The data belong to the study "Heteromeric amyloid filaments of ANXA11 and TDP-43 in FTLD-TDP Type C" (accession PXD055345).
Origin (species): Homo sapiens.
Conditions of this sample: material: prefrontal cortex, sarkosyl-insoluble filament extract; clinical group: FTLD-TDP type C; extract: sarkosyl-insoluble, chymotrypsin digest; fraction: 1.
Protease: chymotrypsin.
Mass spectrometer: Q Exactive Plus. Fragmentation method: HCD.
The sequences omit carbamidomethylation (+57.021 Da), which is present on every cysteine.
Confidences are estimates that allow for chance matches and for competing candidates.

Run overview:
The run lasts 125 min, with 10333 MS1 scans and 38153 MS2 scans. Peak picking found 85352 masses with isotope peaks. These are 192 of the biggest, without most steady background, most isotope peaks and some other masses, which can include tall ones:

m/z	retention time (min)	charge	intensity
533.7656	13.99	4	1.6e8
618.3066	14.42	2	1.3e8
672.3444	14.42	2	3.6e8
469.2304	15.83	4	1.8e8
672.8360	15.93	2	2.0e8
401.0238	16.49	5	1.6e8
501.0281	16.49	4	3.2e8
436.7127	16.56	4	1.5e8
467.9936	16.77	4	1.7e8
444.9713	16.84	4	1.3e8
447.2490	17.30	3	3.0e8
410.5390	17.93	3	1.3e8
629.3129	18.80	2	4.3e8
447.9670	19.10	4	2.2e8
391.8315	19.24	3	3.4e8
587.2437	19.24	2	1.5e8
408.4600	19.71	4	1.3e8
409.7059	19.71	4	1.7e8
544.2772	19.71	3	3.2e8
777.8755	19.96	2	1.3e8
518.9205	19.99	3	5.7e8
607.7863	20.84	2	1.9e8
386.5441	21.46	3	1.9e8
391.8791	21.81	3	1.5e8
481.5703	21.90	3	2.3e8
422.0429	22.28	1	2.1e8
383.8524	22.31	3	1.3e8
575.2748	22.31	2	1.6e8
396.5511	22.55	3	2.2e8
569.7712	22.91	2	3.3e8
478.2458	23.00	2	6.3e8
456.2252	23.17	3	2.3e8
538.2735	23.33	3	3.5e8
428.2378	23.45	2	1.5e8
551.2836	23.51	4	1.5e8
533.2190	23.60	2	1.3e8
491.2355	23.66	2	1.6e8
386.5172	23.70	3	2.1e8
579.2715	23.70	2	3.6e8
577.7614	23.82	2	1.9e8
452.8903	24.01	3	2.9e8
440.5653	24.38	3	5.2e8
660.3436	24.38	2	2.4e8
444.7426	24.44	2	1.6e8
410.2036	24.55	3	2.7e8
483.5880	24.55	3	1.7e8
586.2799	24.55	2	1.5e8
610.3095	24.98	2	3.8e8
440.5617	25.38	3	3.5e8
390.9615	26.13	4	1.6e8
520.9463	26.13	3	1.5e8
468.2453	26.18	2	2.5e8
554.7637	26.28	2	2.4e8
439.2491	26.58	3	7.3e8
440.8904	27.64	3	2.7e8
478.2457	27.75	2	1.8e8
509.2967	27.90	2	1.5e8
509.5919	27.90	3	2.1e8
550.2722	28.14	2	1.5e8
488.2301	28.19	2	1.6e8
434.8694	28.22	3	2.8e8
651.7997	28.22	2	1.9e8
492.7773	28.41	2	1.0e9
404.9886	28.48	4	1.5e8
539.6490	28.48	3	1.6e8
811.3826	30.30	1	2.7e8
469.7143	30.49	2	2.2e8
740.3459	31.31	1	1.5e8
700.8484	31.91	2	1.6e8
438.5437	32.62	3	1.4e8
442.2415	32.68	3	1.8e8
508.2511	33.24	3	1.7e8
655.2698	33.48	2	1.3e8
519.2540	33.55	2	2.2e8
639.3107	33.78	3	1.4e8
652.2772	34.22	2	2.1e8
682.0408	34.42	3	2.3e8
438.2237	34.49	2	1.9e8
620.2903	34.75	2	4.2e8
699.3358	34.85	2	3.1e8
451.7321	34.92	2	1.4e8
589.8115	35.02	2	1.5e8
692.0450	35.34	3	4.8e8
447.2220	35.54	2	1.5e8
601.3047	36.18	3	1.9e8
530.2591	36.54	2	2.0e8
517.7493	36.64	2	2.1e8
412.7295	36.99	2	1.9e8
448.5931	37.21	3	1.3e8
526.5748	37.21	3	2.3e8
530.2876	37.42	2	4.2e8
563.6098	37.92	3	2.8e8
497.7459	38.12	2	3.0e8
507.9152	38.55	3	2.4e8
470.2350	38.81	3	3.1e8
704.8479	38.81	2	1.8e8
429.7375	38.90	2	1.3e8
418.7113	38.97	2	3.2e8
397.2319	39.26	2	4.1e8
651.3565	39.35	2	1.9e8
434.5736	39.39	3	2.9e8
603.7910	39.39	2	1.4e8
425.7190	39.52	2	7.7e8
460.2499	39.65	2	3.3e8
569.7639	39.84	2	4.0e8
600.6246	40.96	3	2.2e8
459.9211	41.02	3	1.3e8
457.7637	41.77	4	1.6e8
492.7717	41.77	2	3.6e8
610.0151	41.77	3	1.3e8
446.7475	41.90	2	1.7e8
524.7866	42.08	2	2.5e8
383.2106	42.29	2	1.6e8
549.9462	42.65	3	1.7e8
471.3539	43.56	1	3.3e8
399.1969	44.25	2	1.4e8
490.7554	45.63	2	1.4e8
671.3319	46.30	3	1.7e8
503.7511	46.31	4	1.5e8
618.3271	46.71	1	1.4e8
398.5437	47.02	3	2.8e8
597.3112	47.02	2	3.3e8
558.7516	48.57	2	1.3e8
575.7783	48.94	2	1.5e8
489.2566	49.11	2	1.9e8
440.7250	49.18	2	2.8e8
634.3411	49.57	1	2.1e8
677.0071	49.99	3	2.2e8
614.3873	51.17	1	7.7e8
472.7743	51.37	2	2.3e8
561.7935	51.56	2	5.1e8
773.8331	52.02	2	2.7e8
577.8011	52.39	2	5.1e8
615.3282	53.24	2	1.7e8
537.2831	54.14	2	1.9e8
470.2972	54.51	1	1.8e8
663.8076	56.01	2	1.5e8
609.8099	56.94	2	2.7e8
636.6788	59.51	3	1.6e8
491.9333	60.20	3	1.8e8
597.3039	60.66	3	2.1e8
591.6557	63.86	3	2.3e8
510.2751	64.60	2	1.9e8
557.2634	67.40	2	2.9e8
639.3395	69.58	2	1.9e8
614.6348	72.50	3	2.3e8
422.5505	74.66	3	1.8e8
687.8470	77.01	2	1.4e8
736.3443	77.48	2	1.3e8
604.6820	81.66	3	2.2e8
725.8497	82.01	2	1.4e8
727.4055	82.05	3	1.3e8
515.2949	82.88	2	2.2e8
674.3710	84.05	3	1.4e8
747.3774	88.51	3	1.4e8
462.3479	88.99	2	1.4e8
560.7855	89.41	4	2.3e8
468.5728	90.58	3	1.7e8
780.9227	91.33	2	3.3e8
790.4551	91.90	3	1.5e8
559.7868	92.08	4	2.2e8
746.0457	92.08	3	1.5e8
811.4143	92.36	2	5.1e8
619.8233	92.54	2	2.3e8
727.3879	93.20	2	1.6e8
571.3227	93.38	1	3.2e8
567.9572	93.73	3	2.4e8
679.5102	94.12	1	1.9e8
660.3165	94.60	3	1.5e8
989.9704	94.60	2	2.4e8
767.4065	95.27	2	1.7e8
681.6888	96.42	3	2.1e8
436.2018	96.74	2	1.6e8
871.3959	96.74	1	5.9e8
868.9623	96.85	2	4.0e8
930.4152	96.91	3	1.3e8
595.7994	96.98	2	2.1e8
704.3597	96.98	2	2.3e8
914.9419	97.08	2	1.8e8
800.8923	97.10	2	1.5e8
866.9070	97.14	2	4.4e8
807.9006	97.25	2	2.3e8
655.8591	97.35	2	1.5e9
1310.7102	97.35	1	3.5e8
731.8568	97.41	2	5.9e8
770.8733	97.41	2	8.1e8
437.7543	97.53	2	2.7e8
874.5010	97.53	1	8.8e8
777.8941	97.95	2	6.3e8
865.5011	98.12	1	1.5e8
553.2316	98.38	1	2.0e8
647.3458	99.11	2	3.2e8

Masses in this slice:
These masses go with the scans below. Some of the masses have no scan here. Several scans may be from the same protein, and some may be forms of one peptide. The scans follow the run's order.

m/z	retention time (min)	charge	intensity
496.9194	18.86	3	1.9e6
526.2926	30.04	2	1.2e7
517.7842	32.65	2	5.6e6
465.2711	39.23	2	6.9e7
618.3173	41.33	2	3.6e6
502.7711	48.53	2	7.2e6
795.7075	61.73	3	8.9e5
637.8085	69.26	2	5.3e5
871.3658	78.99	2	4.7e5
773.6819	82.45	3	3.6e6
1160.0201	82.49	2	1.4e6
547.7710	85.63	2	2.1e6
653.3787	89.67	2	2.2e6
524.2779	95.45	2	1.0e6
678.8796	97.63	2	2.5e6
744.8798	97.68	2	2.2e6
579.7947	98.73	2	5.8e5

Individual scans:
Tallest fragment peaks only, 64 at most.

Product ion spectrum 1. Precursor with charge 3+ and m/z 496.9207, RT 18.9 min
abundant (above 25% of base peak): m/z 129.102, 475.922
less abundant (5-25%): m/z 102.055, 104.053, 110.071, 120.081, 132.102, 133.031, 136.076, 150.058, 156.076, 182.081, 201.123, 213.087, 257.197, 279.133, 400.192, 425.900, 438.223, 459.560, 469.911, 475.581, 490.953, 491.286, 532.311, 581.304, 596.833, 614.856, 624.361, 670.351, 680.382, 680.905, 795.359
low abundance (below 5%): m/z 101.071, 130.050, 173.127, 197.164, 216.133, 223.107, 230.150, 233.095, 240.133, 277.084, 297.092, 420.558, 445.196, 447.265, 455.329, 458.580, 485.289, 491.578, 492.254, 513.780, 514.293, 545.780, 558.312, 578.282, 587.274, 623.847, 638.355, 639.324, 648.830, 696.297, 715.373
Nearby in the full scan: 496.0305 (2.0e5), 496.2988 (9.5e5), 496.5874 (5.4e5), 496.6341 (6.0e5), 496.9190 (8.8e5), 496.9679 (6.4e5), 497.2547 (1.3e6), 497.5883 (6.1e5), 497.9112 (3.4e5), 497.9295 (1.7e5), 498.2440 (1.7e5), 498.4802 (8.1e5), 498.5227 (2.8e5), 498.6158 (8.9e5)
Leading candidate: KKVVKETSYEM[Oxidation]M (confidence 80%) or something else (confidence 20%)
Protein: Mitochondrial carrier homolog 1 (MTCH1, Q9NZJ7), if the peptide is right
Annotation:
  102.055 immonium E
  104.053 immonium M
  129.102 b_2 2+
  136.076 immonium Y
  150.058 y_1
  233.095 y_2-CH4SO
  257.197 b_2
  297.092 y_2
  455.329 b_4
  532.311 b_9 2+
  596.833 b_10 2+
  670.351 b_11 2+

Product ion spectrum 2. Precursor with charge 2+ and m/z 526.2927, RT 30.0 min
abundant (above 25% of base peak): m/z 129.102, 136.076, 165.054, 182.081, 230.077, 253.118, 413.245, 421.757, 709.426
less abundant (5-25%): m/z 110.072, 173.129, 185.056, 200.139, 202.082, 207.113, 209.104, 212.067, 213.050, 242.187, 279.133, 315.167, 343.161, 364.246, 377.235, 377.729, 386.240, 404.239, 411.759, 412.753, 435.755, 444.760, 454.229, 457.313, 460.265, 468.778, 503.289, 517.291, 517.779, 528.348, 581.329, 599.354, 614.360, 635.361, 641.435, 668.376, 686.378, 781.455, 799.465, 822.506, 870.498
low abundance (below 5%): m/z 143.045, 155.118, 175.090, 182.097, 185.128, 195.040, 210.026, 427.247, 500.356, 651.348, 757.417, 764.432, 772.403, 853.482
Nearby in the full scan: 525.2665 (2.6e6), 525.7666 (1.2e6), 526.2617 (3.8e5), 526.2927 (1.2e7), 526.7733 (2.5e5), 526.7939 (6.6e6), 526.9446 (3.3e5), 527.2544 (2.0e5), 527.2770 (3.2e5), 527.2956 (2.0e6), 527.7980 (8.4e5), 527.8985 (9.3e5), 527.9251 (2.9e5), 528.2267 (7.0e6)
Leading candidate: DNLKKSIAY (confidence 99%)
Protein: Sodium/potassium-transporting ATPase subunit alpha-3 (ATP1A3, P13637) (or a close relative)
Annotation:
  136.076 immonium Y
  182.081 y_1
  185.128 int(IA)
  202.082 a_2
  212.067 b_2-H2O
  213.050 b_2-NH3
  230.077 b_2
  242.187 int(LK)
  253.118 y_2
  315.167 a_3
  343.161 b_3
  411.759 y_7 2+
  435.755 b_8 2+
  454.229 b_4-NH3
  457.313 int(LKKS)
  460.265 y_8-NH3 2+
  468.778 y_8 2+
  517.291 parent-H2O 2+
  517.779 parent-NH3 2+
  581.329 y_5
  599.354 b_5
  668.376 b_6-H2O
  686.378 b_6
  709.426 y_6
  781.455 b_7-H2O
  799.465 b_7
  822.506 y_7
  853.482 b_8-NH3
  870.498 b_8

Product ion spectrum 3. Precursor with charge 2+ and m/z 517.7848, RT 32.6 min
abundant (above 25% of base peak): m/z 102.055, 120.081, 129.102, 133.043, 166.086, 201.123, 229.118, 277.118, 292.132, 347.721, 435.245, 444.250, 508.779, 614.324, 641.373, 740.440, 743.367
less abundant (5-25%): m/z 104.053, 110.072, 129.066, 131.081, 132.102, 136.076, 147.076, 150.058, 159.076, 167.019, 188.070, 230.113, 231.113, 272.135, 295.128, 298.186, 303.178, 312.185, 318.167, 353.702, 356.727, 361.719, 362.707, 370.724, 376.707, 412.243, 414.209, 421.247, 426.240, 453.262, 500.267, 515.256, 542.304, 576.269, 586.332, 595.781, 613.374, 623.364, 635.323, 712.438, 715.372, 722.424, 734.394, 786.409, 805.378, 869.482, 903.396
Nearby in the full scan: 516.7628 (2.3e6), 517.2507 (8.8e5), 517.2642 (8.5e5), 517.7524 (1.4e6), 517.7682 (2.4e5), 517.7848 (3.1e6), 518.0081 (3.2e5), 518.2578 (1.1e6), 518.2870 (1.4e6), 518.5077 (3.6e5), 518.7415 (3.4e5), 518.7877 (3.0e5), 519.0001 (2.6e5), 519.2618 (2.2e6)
Leading candidate: EQRKVVEF (confidence 99%)
Protein: Sodium/potassium-transporting ATPase subunit alpha-3 (ATP1A3, P13637) (or a close relative)
Annotation:
  102.055 a_1
  120.081 immonium F
  166.086 y_1
  201.123 int(VE-CO)
  229.118 int(VE)
  230.113 a_2
  277.118 y_2-H2O
  295.128 y_2
  312.185 b_5-H2O 2+
  361.719 b_6-H2O 2+
  370.724 b_6 2+
  414.209 b_3
  426.240 b_7-H2O 2+
  435.245 b_7 2+
  453.262 y_7 2+
  508.779 parent-H2O 2+
  542.304 b_4
  613.374 a_5
  623.364 b_5-H2O
  641.373 b_5
  722.424 b_6-H2O
  740.440 b_6
  869.482 b_7

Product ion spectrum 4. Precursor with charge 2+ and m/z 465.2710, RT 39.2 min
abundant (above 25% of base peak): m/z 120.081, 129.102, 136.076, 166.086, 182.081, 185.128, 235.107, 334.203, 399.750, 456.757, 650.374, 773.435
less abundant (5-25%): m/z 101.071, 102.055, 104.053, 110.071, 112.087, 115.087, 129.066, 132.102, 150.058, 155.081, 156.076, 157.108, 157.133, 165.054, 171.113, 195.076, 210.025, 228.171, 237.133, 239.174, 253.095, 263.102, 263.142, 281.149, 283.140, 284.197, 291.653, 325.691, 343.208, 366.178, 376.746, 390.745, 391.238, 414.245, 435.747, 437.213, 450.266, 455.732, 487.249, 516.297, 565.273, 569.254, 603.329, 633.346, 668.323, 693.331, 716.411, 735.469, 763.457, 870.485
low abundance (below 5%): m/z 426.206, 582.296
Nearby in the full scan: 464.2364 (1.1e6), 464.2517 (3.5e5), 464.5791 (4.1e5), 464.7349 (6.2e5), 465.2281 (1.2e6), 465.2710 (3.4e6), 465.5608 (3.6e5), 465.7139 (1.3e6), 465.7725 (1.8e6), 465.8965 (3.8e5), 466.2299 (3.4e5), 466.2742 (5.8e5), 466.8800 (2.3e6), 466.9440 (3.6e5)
Leading candidate: RGLSPRLM (confidence 99%)
Protein: Mitochondrial carrier homolog 1 (MTCH1, Q9NZJ7)
Annotation:
  104.053 immonium M
  112.087 immonium R-NH3
  150.058 y_1
  263.142 y_2
  325.691 b_6-NH3 2+
  334.203 b_6 2+
  390.745 b_7 2+
  414.245 b_4
  456.757 parent-NH3 2+
  516.297 y_4
  603.329 y_5
  650.374 b_6-NH3
  716.411 y_6
  763.457 b_7-NH3
  773.435 y_7

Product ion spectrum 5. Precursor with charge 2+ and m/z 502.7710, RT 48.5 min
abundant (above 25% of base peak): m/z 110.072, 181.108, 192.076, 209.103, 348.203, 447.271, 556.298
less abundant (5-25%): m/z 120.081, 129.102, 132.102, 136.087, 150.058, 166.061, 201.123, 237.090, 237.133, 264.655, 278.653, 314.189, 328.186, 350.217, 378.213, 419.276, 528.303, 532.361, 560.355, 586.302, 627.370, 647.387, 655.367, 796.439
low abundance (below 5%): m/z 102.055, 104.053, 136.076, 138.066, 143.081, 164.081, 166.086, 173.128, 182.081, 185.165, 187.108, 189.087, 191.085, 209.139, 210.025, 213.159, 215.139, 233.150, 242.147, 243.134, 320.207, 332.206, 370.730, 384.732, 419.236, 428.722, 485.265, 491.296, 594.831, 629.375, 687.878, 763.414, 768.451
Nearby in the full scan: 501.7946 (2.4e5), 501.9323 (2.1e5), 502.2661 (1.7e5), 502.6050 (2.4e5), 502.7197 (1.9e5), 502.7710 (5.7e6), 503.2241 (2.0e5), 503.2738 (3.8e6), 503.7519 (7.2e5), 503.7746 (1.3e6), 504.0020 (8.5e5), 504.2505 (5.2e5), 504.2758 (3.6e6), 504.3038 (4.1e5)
Leading candidate: AHPLHVISM (confidence 99%)
Protein: Mitochondrial carrier homolog 1 (MTCH1, Q9NZJ7)
Annotation:
  104.053 immonium M
  110.072 immonium H
  150.058 y_1
  173.128 int(IS-CO)
  181.108 a_2
  185.165 int(VI-CO)
  201.123 int(IS)
  209.103 b_2
  209.139 int(HV-CO)
  213.159 int(VI)
  237.090 y_2
  237.133 int(HV)
  278.653 b_5 2+
  328.186 b_6 2+
  348.203 int(HPL)
  350.217 int(LHV)
  384.732 b_7 2+
  419.236 b_4
  447.271 int(PLHV)
  485.265 int(HPLH)
  528.303 a_5
  556.298 b_5
  560.355 int(PLHVI)
  586.302 y_5
  627.370 a_6
  647.387 int(PLHVIS)
  655.367 b_6
  768.451 b_7
  796.439 y_7

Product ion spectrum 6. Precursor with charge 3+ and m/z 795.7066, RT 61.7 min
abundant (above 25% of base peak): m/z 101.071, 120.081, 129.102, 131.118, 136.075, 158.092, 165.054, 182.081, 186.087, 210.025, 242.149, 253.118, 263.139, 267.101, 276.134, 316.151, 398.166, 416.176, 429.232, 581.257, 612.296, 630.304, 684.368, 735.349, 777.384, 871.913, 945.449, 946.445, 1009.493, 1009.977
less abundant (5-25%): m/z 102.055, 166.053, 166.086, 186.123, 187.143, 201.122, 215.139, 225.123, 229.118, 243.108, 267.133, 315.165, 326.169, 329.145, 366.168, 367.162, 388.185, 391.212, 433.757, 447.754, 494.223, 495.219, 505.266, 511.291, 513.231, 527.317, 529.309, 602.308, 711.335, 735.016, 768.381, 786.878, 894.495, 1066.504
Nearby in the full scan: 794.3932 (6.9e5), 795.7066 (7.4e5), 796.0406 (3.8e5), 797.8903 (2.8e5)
Leading candidate: LQGKEQPLDEEM[Oxidation]KEAFQNAY isolated at M+1 (confidence 99%)
Protein: Sodium/potassium-transporting ATPase subunit alpha-3 (ATP1A3, P13637)
Annotation:
  101.071 immonium Q
  102.055 immonium E
  120.081 immonium F
  136.075 immonium Y
  182.081 y_1
  225.123 b_2-NH3
  242.149 b_2
  253.118 y_2
  315.165 int(GKE)
  326.169 int(PLD)
  367.162 y_3
  391.212 b_7 2+
  447.754 b_8 2+
  495.219 y_4
  505.266 b_9 2+
  684.368 b_6
  871.913 b_15 2+
  894.495 b_8
  945.449 b_16 2+
  1009.493 b_17 2+
  1066.504 b_18 2+

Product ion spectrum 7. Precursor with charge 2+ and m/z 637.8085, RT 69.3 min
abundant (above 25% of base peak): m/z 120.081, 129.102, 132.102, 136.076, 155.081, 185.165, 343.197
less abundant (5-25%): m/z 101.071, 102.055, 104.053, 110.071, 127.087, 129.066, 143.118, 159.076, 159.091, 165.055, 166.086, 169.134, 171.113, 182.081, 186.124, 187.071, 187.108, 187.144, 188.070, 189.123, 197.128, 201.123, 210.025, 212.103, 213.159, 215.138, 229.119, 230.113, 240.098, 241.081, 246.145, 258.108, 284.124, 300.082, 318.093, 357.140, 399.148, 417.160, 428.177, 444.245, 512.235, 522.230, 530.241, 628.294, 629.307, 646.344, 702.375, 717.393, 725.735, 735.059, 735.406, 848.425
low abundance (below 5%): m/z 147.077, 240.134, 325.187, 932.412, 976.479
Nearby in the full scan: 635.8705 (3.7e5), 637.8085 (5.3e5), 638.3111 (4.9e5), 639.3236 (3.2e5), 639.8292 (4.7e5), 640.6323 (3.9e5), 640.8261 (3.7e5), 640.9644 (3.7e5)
Leading candidate: LVDDSVSDTPGGL (confidence 99%)
Protein: Mitochondrial carrier homolog 1 (MTCH1, Q9NZJ7)
Annotation:
  132.102 y_1
  171.113 y_2-H2O
  185.165 a_2
  189.123 y_2
  212.103 int(PGG)
  213.159 b_2
  246.145 y_3
  300.082 int(DDS-H2O)
  318.093 int(DDS)
  325.187 y_4-H2O
  343.197 y_4
  417.160 int(VDDS)
  444.245 y_5
  512.235 b_5-H2O
  530.241 b_5
  628.294 y_7-H2O
  629.307 b_6
  932.412 b_9

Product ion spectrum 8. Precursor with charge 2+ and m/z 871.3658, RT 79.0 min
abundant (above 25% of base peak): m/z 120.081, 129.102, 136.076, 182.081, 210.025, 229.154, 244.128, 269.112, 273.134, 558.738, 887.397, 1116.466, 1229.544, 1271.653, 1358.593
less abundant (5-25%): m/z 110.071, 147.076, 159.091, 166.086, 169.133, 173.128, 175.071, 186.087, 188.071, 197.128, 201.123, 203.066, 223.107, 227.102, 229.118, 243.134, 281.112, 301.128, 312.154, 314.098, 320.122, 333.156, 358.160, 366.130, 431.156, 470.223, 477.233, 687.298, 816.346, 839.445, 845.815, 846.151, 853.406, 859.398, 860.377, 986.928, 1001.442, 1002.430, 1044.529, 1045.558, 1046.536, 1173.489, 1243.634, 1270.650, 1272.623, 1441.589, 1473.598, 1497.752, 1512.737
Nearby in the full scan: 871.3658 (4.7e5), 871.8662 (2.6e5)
Leading candidate: NWDDRTVNDLEDSY (confidence 99%)
Protein: Sodium/potassium-transporting ATPase subunit alpha-3 (ATP1A3, P13637)
Annotation:
  136.076 immonium Y
  159.091 immonium W
  182.081 y_1
  269.112 y_2
  273.134 a_2
  301.128 b_2
  358.160 int(DLE)
  366.130 y_3-H2O
  558.738 b_9 2+
  859.398 a_7
  887.397 b_7
  1001.442 b_8
  1116.466 b_9
  1229.544 b_10
  1358.593 b_11
  1441.589 y_12

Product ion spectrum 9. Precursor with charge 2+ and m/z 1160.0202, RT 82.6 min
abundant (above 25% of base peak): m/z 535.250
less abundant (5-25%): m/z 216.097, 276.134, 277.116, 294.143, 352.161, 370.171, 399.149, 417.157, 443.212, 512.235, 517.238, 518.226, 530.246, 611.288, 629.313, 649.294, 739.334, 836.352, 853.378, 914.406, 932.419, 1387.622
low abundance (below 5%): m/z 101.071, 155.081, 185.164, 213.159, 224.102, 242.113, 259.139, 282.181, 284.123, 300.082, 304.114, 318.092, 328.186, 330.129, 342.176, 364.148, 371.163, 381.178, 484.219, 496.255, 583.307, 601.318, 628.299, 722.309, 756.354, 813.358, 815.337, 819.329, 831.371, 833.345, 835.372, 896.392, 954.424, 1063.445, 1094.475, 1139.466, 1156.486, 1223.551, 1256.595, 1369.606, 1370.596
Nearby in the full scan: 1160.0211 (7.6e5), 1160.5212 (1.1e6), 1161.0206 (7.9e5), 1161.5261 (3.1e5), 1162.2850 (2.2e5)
Relative to scan 7, the neutral mass is about 1044.42 Da heavier. Shared peaks include scan 7's b_2, b_5, b_6 and b_9. Shifted by that mass: that scan's y_4 to 1387.622 (y_14 here).
Leading candidate: LVDDSVSDTPGGLGNDQNPGSQF (confidence 99%)
Protein: Mitochondrial carrier homolog 1 (MTCH1, Q9NZJ7)
Annotation:
  101.071 immonium Q
  155.081 int(PG)
  185.164 a_2
  213.159 b_2
  216.097 int(SQ)
  224.102 int(PGS-H2O)
  242.113 int(PGS)
  276.134 y_2-H2O
  277.116 y_2-NH3
  294.143 y_2
  300.082 int(DDS-H2O)
  304.114 int(SDT)
  318.092 int(DDS)
  328.186 b_3
  330.129 int(VDD)
  342.176 int(GLGN)
  364.148 y_3-NH3
  370.171 int(PGSQ)
  381.178 y_3
  417.157 int(VDDS)
  443.212 b_4
  512.235 b_5-H2O
  517.238 y_5-H2O
  518.226 y_5-NH3
  530.246 b_5
  535.250 y_5
  601.318 a_6
  629.313 b_6
  649.294 y_6
  813.358 b_8-H2O
  831.371 b_8
  914.406 b_9-H2O
  932.419 b_9
  1063.445 y_10
  1256.595 b_13
  1369.606 y_14-H2O
  1370.596 y_14-NH3
  1387.622 y_14

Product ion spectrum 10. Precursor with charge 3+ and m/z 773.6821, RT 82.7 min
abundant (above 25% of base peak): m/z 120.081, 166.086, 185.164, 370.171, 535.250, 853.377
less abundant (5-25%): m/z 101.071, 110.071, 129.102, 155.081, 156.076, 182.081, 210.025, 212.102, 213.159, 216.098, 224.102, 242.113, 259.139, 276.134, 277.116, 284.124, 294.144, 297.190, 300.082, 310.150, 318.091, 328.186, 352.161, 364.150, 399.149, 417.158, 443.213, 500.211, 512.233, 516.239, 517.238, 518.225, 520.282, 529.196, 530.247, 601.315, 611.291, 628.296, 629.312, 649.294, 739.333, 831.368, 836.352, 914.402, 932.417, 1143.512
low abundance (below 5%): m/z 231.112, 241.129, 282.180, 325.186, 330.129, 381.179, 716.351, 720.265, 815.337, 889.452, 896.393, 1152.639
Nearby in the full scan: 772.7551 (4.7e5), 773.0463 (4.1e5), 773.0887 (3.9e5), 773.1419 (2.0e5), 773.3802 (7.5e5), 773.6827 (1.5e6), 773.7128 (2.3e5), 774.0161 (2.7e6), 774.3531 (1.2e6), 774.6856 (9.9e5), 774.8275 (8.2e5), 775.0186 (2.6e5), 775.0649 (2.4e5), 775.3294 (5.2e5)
The same neutral mass as scan 9, at another charge and at about the same time. The peaks in common include that scan's b_5, b_6, b_8, b_9, y_2, y_3, y_5 and y_6.
Leading candidate: LVDDSVSDTPGGLGNDQNPGSQF (confidence 99%)
Protein: Mitochondrial carrier homolog 1 (MTCH1, Q9NZJ7)
Annotation:
  101.071 immonium Q
  120.081 immonium F
  155.081 int(PG)
  166.086 y_1
  185.164 a_2
  212.102 int(NP)
  213.159 b_2
  216.098 int(SQ)
  224.102 int(PGS-H2O)
  242.113 int(PGS)
  276.134 y_2-H2O
  277.116 y_2-NH3
  294.144 y_2
  300.082 int(DDS-H2O)
  318.091 int(DDS)
  325.186 int(PGGL)
  328.186 b_3
  330.129 int(VDD)
  364.150 y_3-NH3
  370.171 int(PGSQ)
  381.179 y_3
  417.158 int(VDDS)
  443.213 b_4
  512.233 b_5-H2O
  517.238 y_5-H2O
  518.225 y_5-NH3
  530.247 b_5
  535.250 y_5
  601.315 a_6
  629.312 b_6
  649.294 y_6
  716.351 b_7
  831.368 b_8
  914.402 b_9-H2O
  932.417 b_9
  1143.512 b_12

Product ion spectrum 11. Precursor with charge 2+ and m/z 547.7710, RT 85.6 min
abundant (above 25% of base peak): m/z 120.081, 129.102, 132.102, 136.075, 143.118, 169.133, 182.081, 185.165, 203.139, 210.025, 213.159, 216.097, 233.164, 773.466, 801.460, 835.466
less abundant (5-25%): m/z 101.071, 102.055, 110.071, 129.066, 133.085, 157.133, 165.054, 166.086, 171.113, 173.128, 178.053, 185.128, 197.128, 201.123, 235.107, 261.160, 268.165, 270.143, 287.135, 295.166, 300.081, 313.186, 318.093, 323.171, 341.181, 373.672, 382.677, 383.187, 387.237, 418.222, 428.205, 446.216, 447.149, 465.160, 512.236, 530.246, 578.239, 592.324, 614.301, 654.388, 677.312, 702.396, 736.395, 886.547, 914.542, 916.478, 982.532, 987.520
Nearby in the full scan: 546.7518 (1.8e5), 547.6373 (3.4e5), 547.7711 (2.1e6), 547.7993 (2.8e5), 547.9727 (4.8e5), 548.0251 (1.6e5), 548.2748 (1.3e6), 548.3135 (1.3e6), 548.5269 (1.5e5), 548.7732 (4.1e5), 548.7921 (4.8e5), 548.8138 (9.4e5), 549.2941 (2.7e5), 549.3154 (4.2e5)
Leading candidate: LVDDSFSQAL (confidence 95%)
Protein: a variant or close relative of Mitochondrial carrier homolog 1 (MTCH1, Q9NZJ7)
Annotation:
  101.071 immonium Q
  120.081 immonium F
  132.102 y_1
  185.128 y_2-H2O
  185.165 a_2
  203.139 y_2
  213.159 b_2
  287.135 int(SQA)
  300.081 int(DDS-H2O)
  313.186 y_3-H2O
  318.093 int(DDS)
  465.160 int(DDSF)
  512.236 b_5-H2O
  530.246 b_5
  677.312 b_6

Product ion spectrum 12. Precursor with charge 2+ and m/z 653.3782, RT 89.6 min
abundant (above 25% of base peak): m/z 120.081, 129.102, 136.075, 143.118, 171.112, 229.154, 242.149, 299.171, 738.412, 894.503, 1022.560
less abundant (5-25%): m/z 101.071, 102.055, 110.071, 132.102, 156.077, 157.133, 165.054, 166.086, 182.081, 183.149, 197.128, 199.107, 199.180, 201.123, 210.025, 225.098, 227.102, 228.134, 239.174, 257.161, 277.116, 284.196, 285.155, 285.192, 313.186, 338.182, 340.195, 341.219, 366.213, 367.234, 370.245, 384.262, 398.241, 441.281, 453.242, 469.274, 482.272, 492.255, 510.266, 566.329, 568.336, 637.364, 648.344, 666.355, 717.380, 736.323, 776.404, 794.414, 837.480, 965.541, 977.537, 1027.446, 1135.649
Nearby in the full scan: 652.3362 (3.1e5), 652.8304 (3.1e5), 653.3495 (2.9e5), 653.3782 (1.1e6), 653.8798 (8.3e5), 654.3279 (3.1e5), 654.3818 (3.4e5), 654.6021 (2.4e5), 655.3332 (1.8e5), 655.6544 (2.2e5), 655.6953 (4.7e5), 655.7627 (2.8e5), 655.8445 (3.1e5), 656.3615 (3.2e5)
Leading candidate: VALGAGVTALSHPL (confidence 99%)
Protein: Mitochondrial carrier homolog 1 (MTCH1, Q9NZJ7)
Annotation:
  110.071 immonium H
  132.102 y_1
  143.118 a_2
  171.112 b_2
  201.123 int(VT)
  225.098 int(SH)
  228.134 int(AGV)
  229.154 y_2
  242.149 int(ALG)
  284.196 b_3
  285.155 int(GAGV)
  299.171 int(LGAG)
  313.186 int(ALGA)
  338.182 int(LSH)
  341.219 b_4
  366.213 y_3
  441.281 a_6
  453.242 y_4
  469.274 b_6
  566.329 y_5
  637.364 y_6
  738.412 y_7
  837.480 y_8
  894.503 y_9
  965.541 y_10
  1022.560 y_11
  1135.649 y_12

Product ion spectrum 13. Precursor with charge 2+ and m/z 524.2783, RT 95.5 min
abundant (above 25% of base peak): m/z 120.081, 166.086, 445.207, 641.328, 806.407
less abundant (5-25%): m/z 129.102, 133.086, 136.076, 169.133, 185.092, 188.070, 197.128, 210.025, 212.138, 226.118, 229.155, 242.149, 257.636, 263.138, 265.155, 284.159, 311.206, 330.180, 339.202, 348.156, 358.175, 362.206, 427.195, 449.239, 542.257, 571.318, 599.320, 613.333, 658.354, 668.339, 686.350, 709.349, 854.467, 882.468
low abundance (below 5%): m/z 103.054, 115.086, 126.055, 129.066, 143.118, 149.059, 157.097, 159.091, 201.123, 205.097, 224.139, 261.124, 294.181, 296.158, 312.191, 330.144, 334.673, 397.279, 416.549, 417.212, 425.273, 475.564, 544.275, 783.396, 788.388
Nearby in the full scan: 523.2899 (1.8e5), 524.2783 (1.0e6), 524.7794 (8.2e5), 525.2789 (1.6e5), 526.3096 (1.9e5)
Leading candidate: AGLPPYSPVF (confidence 99%)
Protein: Mitochondrial carrier homolog 1 (MTCH1, Q9NZJ7)
Annotation:
  120.081 immonium F
  129.066 b_2
  136.076 immonium Y
  157.097 int(SP-CO)
  166.086 y_1
  169.133 int(PV-CO)
  185.092 int(SP)
  197.128 int(PV)
  224.139 b_3-H2O
  242.149 b_3
  261.124 int(PY)
  265.155 y_2
  284.159 int(SPV)
  311.206 a_4
  330.144 int(PYS-H2O)
  339.202 b_4
  348.156 int(PYS)
  358.175 int(PPY)
  362.206 y_3
  445.207 int(PPYS)
  449.239 y_4
  542.257 int(PPYSP)
  544.275 int(PYSPV)
  599.320 b_6
  641.328 int(PPYSPV)
  658.354 a_7
  668.339 b_7-H2O
  686.350 b_7
  709.349 y_6
  783.396 b_8
  806.407 y_7
  882.468 b_9

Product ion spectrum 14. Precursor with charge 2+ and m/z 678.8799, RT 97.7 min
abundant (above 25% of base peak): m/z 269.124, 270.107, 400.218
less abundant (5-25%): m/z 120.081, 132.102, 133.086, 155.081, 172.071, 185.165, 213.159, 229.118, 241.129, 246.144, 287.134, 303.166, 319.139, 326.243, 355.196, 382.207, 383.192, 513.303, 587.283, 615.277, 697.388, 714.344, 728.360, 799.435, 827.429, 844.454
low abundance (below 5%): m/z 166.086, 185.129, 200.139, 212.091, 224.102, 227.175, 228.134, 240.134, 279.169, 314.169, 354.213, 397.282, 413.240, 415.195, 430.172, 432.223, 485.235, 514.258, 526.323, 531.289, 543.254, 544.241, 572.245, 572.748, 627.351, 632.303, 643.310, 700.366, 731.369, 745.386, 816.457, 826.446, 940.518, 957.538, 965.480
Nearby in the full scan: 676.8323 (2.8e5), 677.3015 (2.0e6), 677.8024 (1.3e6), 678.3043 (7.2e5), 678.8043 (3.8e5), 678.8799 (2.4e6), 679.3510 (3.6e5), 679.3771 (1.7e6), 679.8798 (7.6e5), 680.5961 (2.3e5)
Leading candidate: VILAENGFLPGNL (confidence 99%)
Protein: Sodium/potassium-transporting ATPase subunit alpha-3 (ATP1A3, P13637)
Annotation:
  120.081 immonium F
  132.102 y_1
  155.081 int(PG)
  172.071 int(NG)
  185.129 int(LA)
  185.165 a_2
  213.159 b_2
  227.175 int(IL)
  228.134 y_2-H2O
  229.118 y_2-NH3
  246.144 y_2
  269.124 int(PGN)
  303.166 y_3
  314.169 int(LAE)
  319.139 int(NGF)
  326.243 b_3
  382.207 y_4-H2O
  383.192 y_4-NH3
  397.282 b_4
  400.218 y_4
  432.223 int(NGFL)
  513.303 y_5
  526.323 b_5
  697.388 b_7
  700.366 y_7-NH3
  816.457 a_8
  826.446 b_8-H2O
  827.429 b_8-NH3
  844.454 b_8
  940.518 b_9-NH3
  957.538 b_9

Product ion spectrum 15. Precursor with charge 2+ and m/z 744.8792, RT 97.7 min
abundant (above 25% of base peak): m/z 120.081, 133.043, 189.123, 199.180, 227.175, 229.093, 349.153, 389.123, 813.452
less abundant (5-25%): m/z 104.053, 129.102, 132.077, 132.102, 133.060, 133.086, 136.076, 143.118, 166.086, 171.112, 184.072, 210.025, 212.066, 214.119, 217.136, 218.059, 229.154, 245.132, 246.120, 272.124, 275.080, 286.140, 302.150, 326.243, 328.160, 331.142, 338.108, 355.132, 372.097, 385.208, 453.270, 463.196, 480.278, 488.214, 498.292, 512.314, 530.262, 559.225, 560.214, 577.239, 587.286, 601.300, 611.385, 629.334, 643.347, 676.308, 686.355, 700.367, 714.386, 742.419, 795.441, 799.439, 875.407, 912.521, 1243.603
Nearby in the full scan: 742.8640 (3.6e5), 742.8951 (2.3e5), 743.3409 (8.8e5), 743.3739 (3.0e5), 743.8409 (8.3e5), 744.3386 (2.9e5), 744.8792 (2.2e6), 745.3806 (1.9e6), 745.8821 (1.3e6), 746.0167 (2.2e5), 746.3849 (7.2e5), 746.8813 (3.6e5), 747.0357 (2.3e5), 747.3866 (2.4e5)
Leading candidate: LLVGDLMAVNNCGL (confidence 99%)
Protein: Mitochondrial carrier homolog 1 (MTCH1, Q9NZJ7)
Annotation:
  104.053 immonium M
  132.102 y_1
  133.043 immonium C(cam)
  171.112 y_2-H2O
  189.123 y_2
  199.180 a_2
  214.119 int(VN)
  217.136 int(LM-CO)
  218.059 int(CG)
  227.175 b_2
  229.093 int(NN)
  245.132 int(LM)
  272.124 int(VGD)
  275.080 int(NC)
  286.140 int(GDL)
  326.243 b_3
  328.160 int(VNN)
  331.142 y_3-H2O
  349.153 y_3
  385.208 int(LVGD)
  389.123 int(NNC)
  463.196 y_4
  480.278 b_5-H2O
  498.292 b_5
  560.214 y_5-NH3
  577.239 y_5
  676.308 y_6
  742.419 b_7
  795.441 b_8-H2O
  813.452 b_8
  912.521 b_9

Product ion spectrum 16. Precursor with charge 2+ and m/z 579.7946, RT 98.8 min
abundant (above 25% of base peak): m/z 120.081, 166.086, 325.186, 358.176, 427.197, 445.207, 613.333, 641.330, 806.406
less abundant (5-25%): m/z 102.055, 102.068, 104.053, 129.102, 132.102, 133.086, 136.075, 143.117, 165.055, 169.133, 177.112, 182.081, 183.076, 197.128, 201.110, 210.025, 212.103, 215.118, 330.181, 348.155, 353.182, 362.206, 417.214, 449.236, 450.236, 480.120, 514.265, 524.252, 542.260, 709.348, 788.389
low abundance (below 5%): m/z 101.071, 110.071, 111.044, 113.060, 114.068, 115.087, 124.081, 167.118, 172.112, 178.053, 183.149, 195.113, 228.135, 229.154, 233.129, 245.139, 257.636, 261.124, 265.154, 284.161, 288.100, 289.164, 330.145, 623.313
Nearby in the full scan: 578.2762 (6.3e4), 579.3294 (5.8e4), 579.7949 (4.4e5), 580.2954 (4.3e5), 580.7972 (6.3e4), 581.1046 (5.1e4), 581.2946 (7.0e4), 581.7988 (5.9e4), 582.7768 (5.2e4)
Against scan 13, the neutral mass is about 111.03 Da heavier. The peaks in common include scan 13's y_1, y_2, y_3, y_4, y_6 and y_7. Moved by the same mass: scan 13's b_3 to 353.182 (b_4 here), b_4 to 450.236 (b_5 here).
Leading candidate: [Gln->pyro-Glu]-QAGLPPYSPVF (confidence 99%)
Protein: Mitochondrial carrier homolog 1 (MTCH1, Q9NZJ7)
Annotation:
  101.071 immonium Q
  120.081 immonium F
  136.075 immonium Y
  166.086 y_1
  183.076 b_2
  212.103 a_3
  265.154 y_2
  284.161 int(SPV)
  325.186 a_4
  330.145 int(PYS-H2O)
  348.155 int(PYS)
  353.182 b_4
  358.176 int(PPY)
  362.206 y_3
  445.207 int(PPYS)
  449.236 y_4
  450.236 b_5
  542.260 int(PPYSP)
  641.330 int(PPYSPV)
  709.348 y_6
  788.389 y_7-H2O
  806.406 y_7

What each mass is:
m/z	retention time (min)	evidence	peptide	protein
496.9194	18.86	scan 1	KKVVKETSYEM[Oxidation]M (uncertain)	MTCH1, if the peptide is right
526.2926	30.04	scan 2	DNLKKSIAY	ATP1A3 (or a close relative)
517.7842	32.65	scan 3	EQRKVVEF	ATP1A3 (or a close relative)
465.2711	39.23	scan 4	RGLSPRLM	MTCH1
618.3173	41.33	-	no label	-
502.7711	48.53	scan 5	AHPLHVISM	MTCH1
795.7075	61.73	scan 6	LQGKEQPLDEEM[Oxidation]KEAFQNAY isolated at M+1	ATP1A3
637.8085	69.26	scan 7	LVDDSVSDTPGGL	MTCH1
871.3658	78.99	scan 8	NWDDRTVNDLEDSY	ATP1A3
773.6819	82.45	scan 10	LVDDSVSDTPGGLGNDQNPGSQF	MTCH1
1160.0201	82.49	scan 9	LVDDSVSDTPGGLGNDQNPGSQF	MTCH1
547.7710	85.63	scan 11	LVDDSFSQAL	a variant or close relative of MTCH1
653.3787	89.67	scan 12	VALGAGVTALSHPL	MTCH1
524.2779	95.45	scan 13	AGLPPYSPVF	MTCH1
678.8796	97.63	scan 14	VILAENGFLPGNL	ATP1A3
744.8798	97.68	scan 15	LLVGDLMAVNNCGL	MTCH1
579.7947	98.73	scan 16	[Gln->pyro-Glu]-QAGLPPYSPVF	MTCH1

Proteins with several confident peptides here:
- Scans 2, 3, 6, 8 and 14: 5 peptides of Sodium/potassium-transporting ATPase subunit alpha-3 (ATP1A3, P13637). These scans cover residues 513-532, 760-768, 861-873, 879-892 and 899-906 of its 1013 residues. 2 of the peptides could also come from a close relative.
- Scans 4, 5, 7, 9, 10, 11, 12, 13, 15 and 16: 9 peptides of Mitochondrial carrier homolog 1 (MTCH1, Q9NZJ7) or of its close relatives. Scan 1 may belong here too.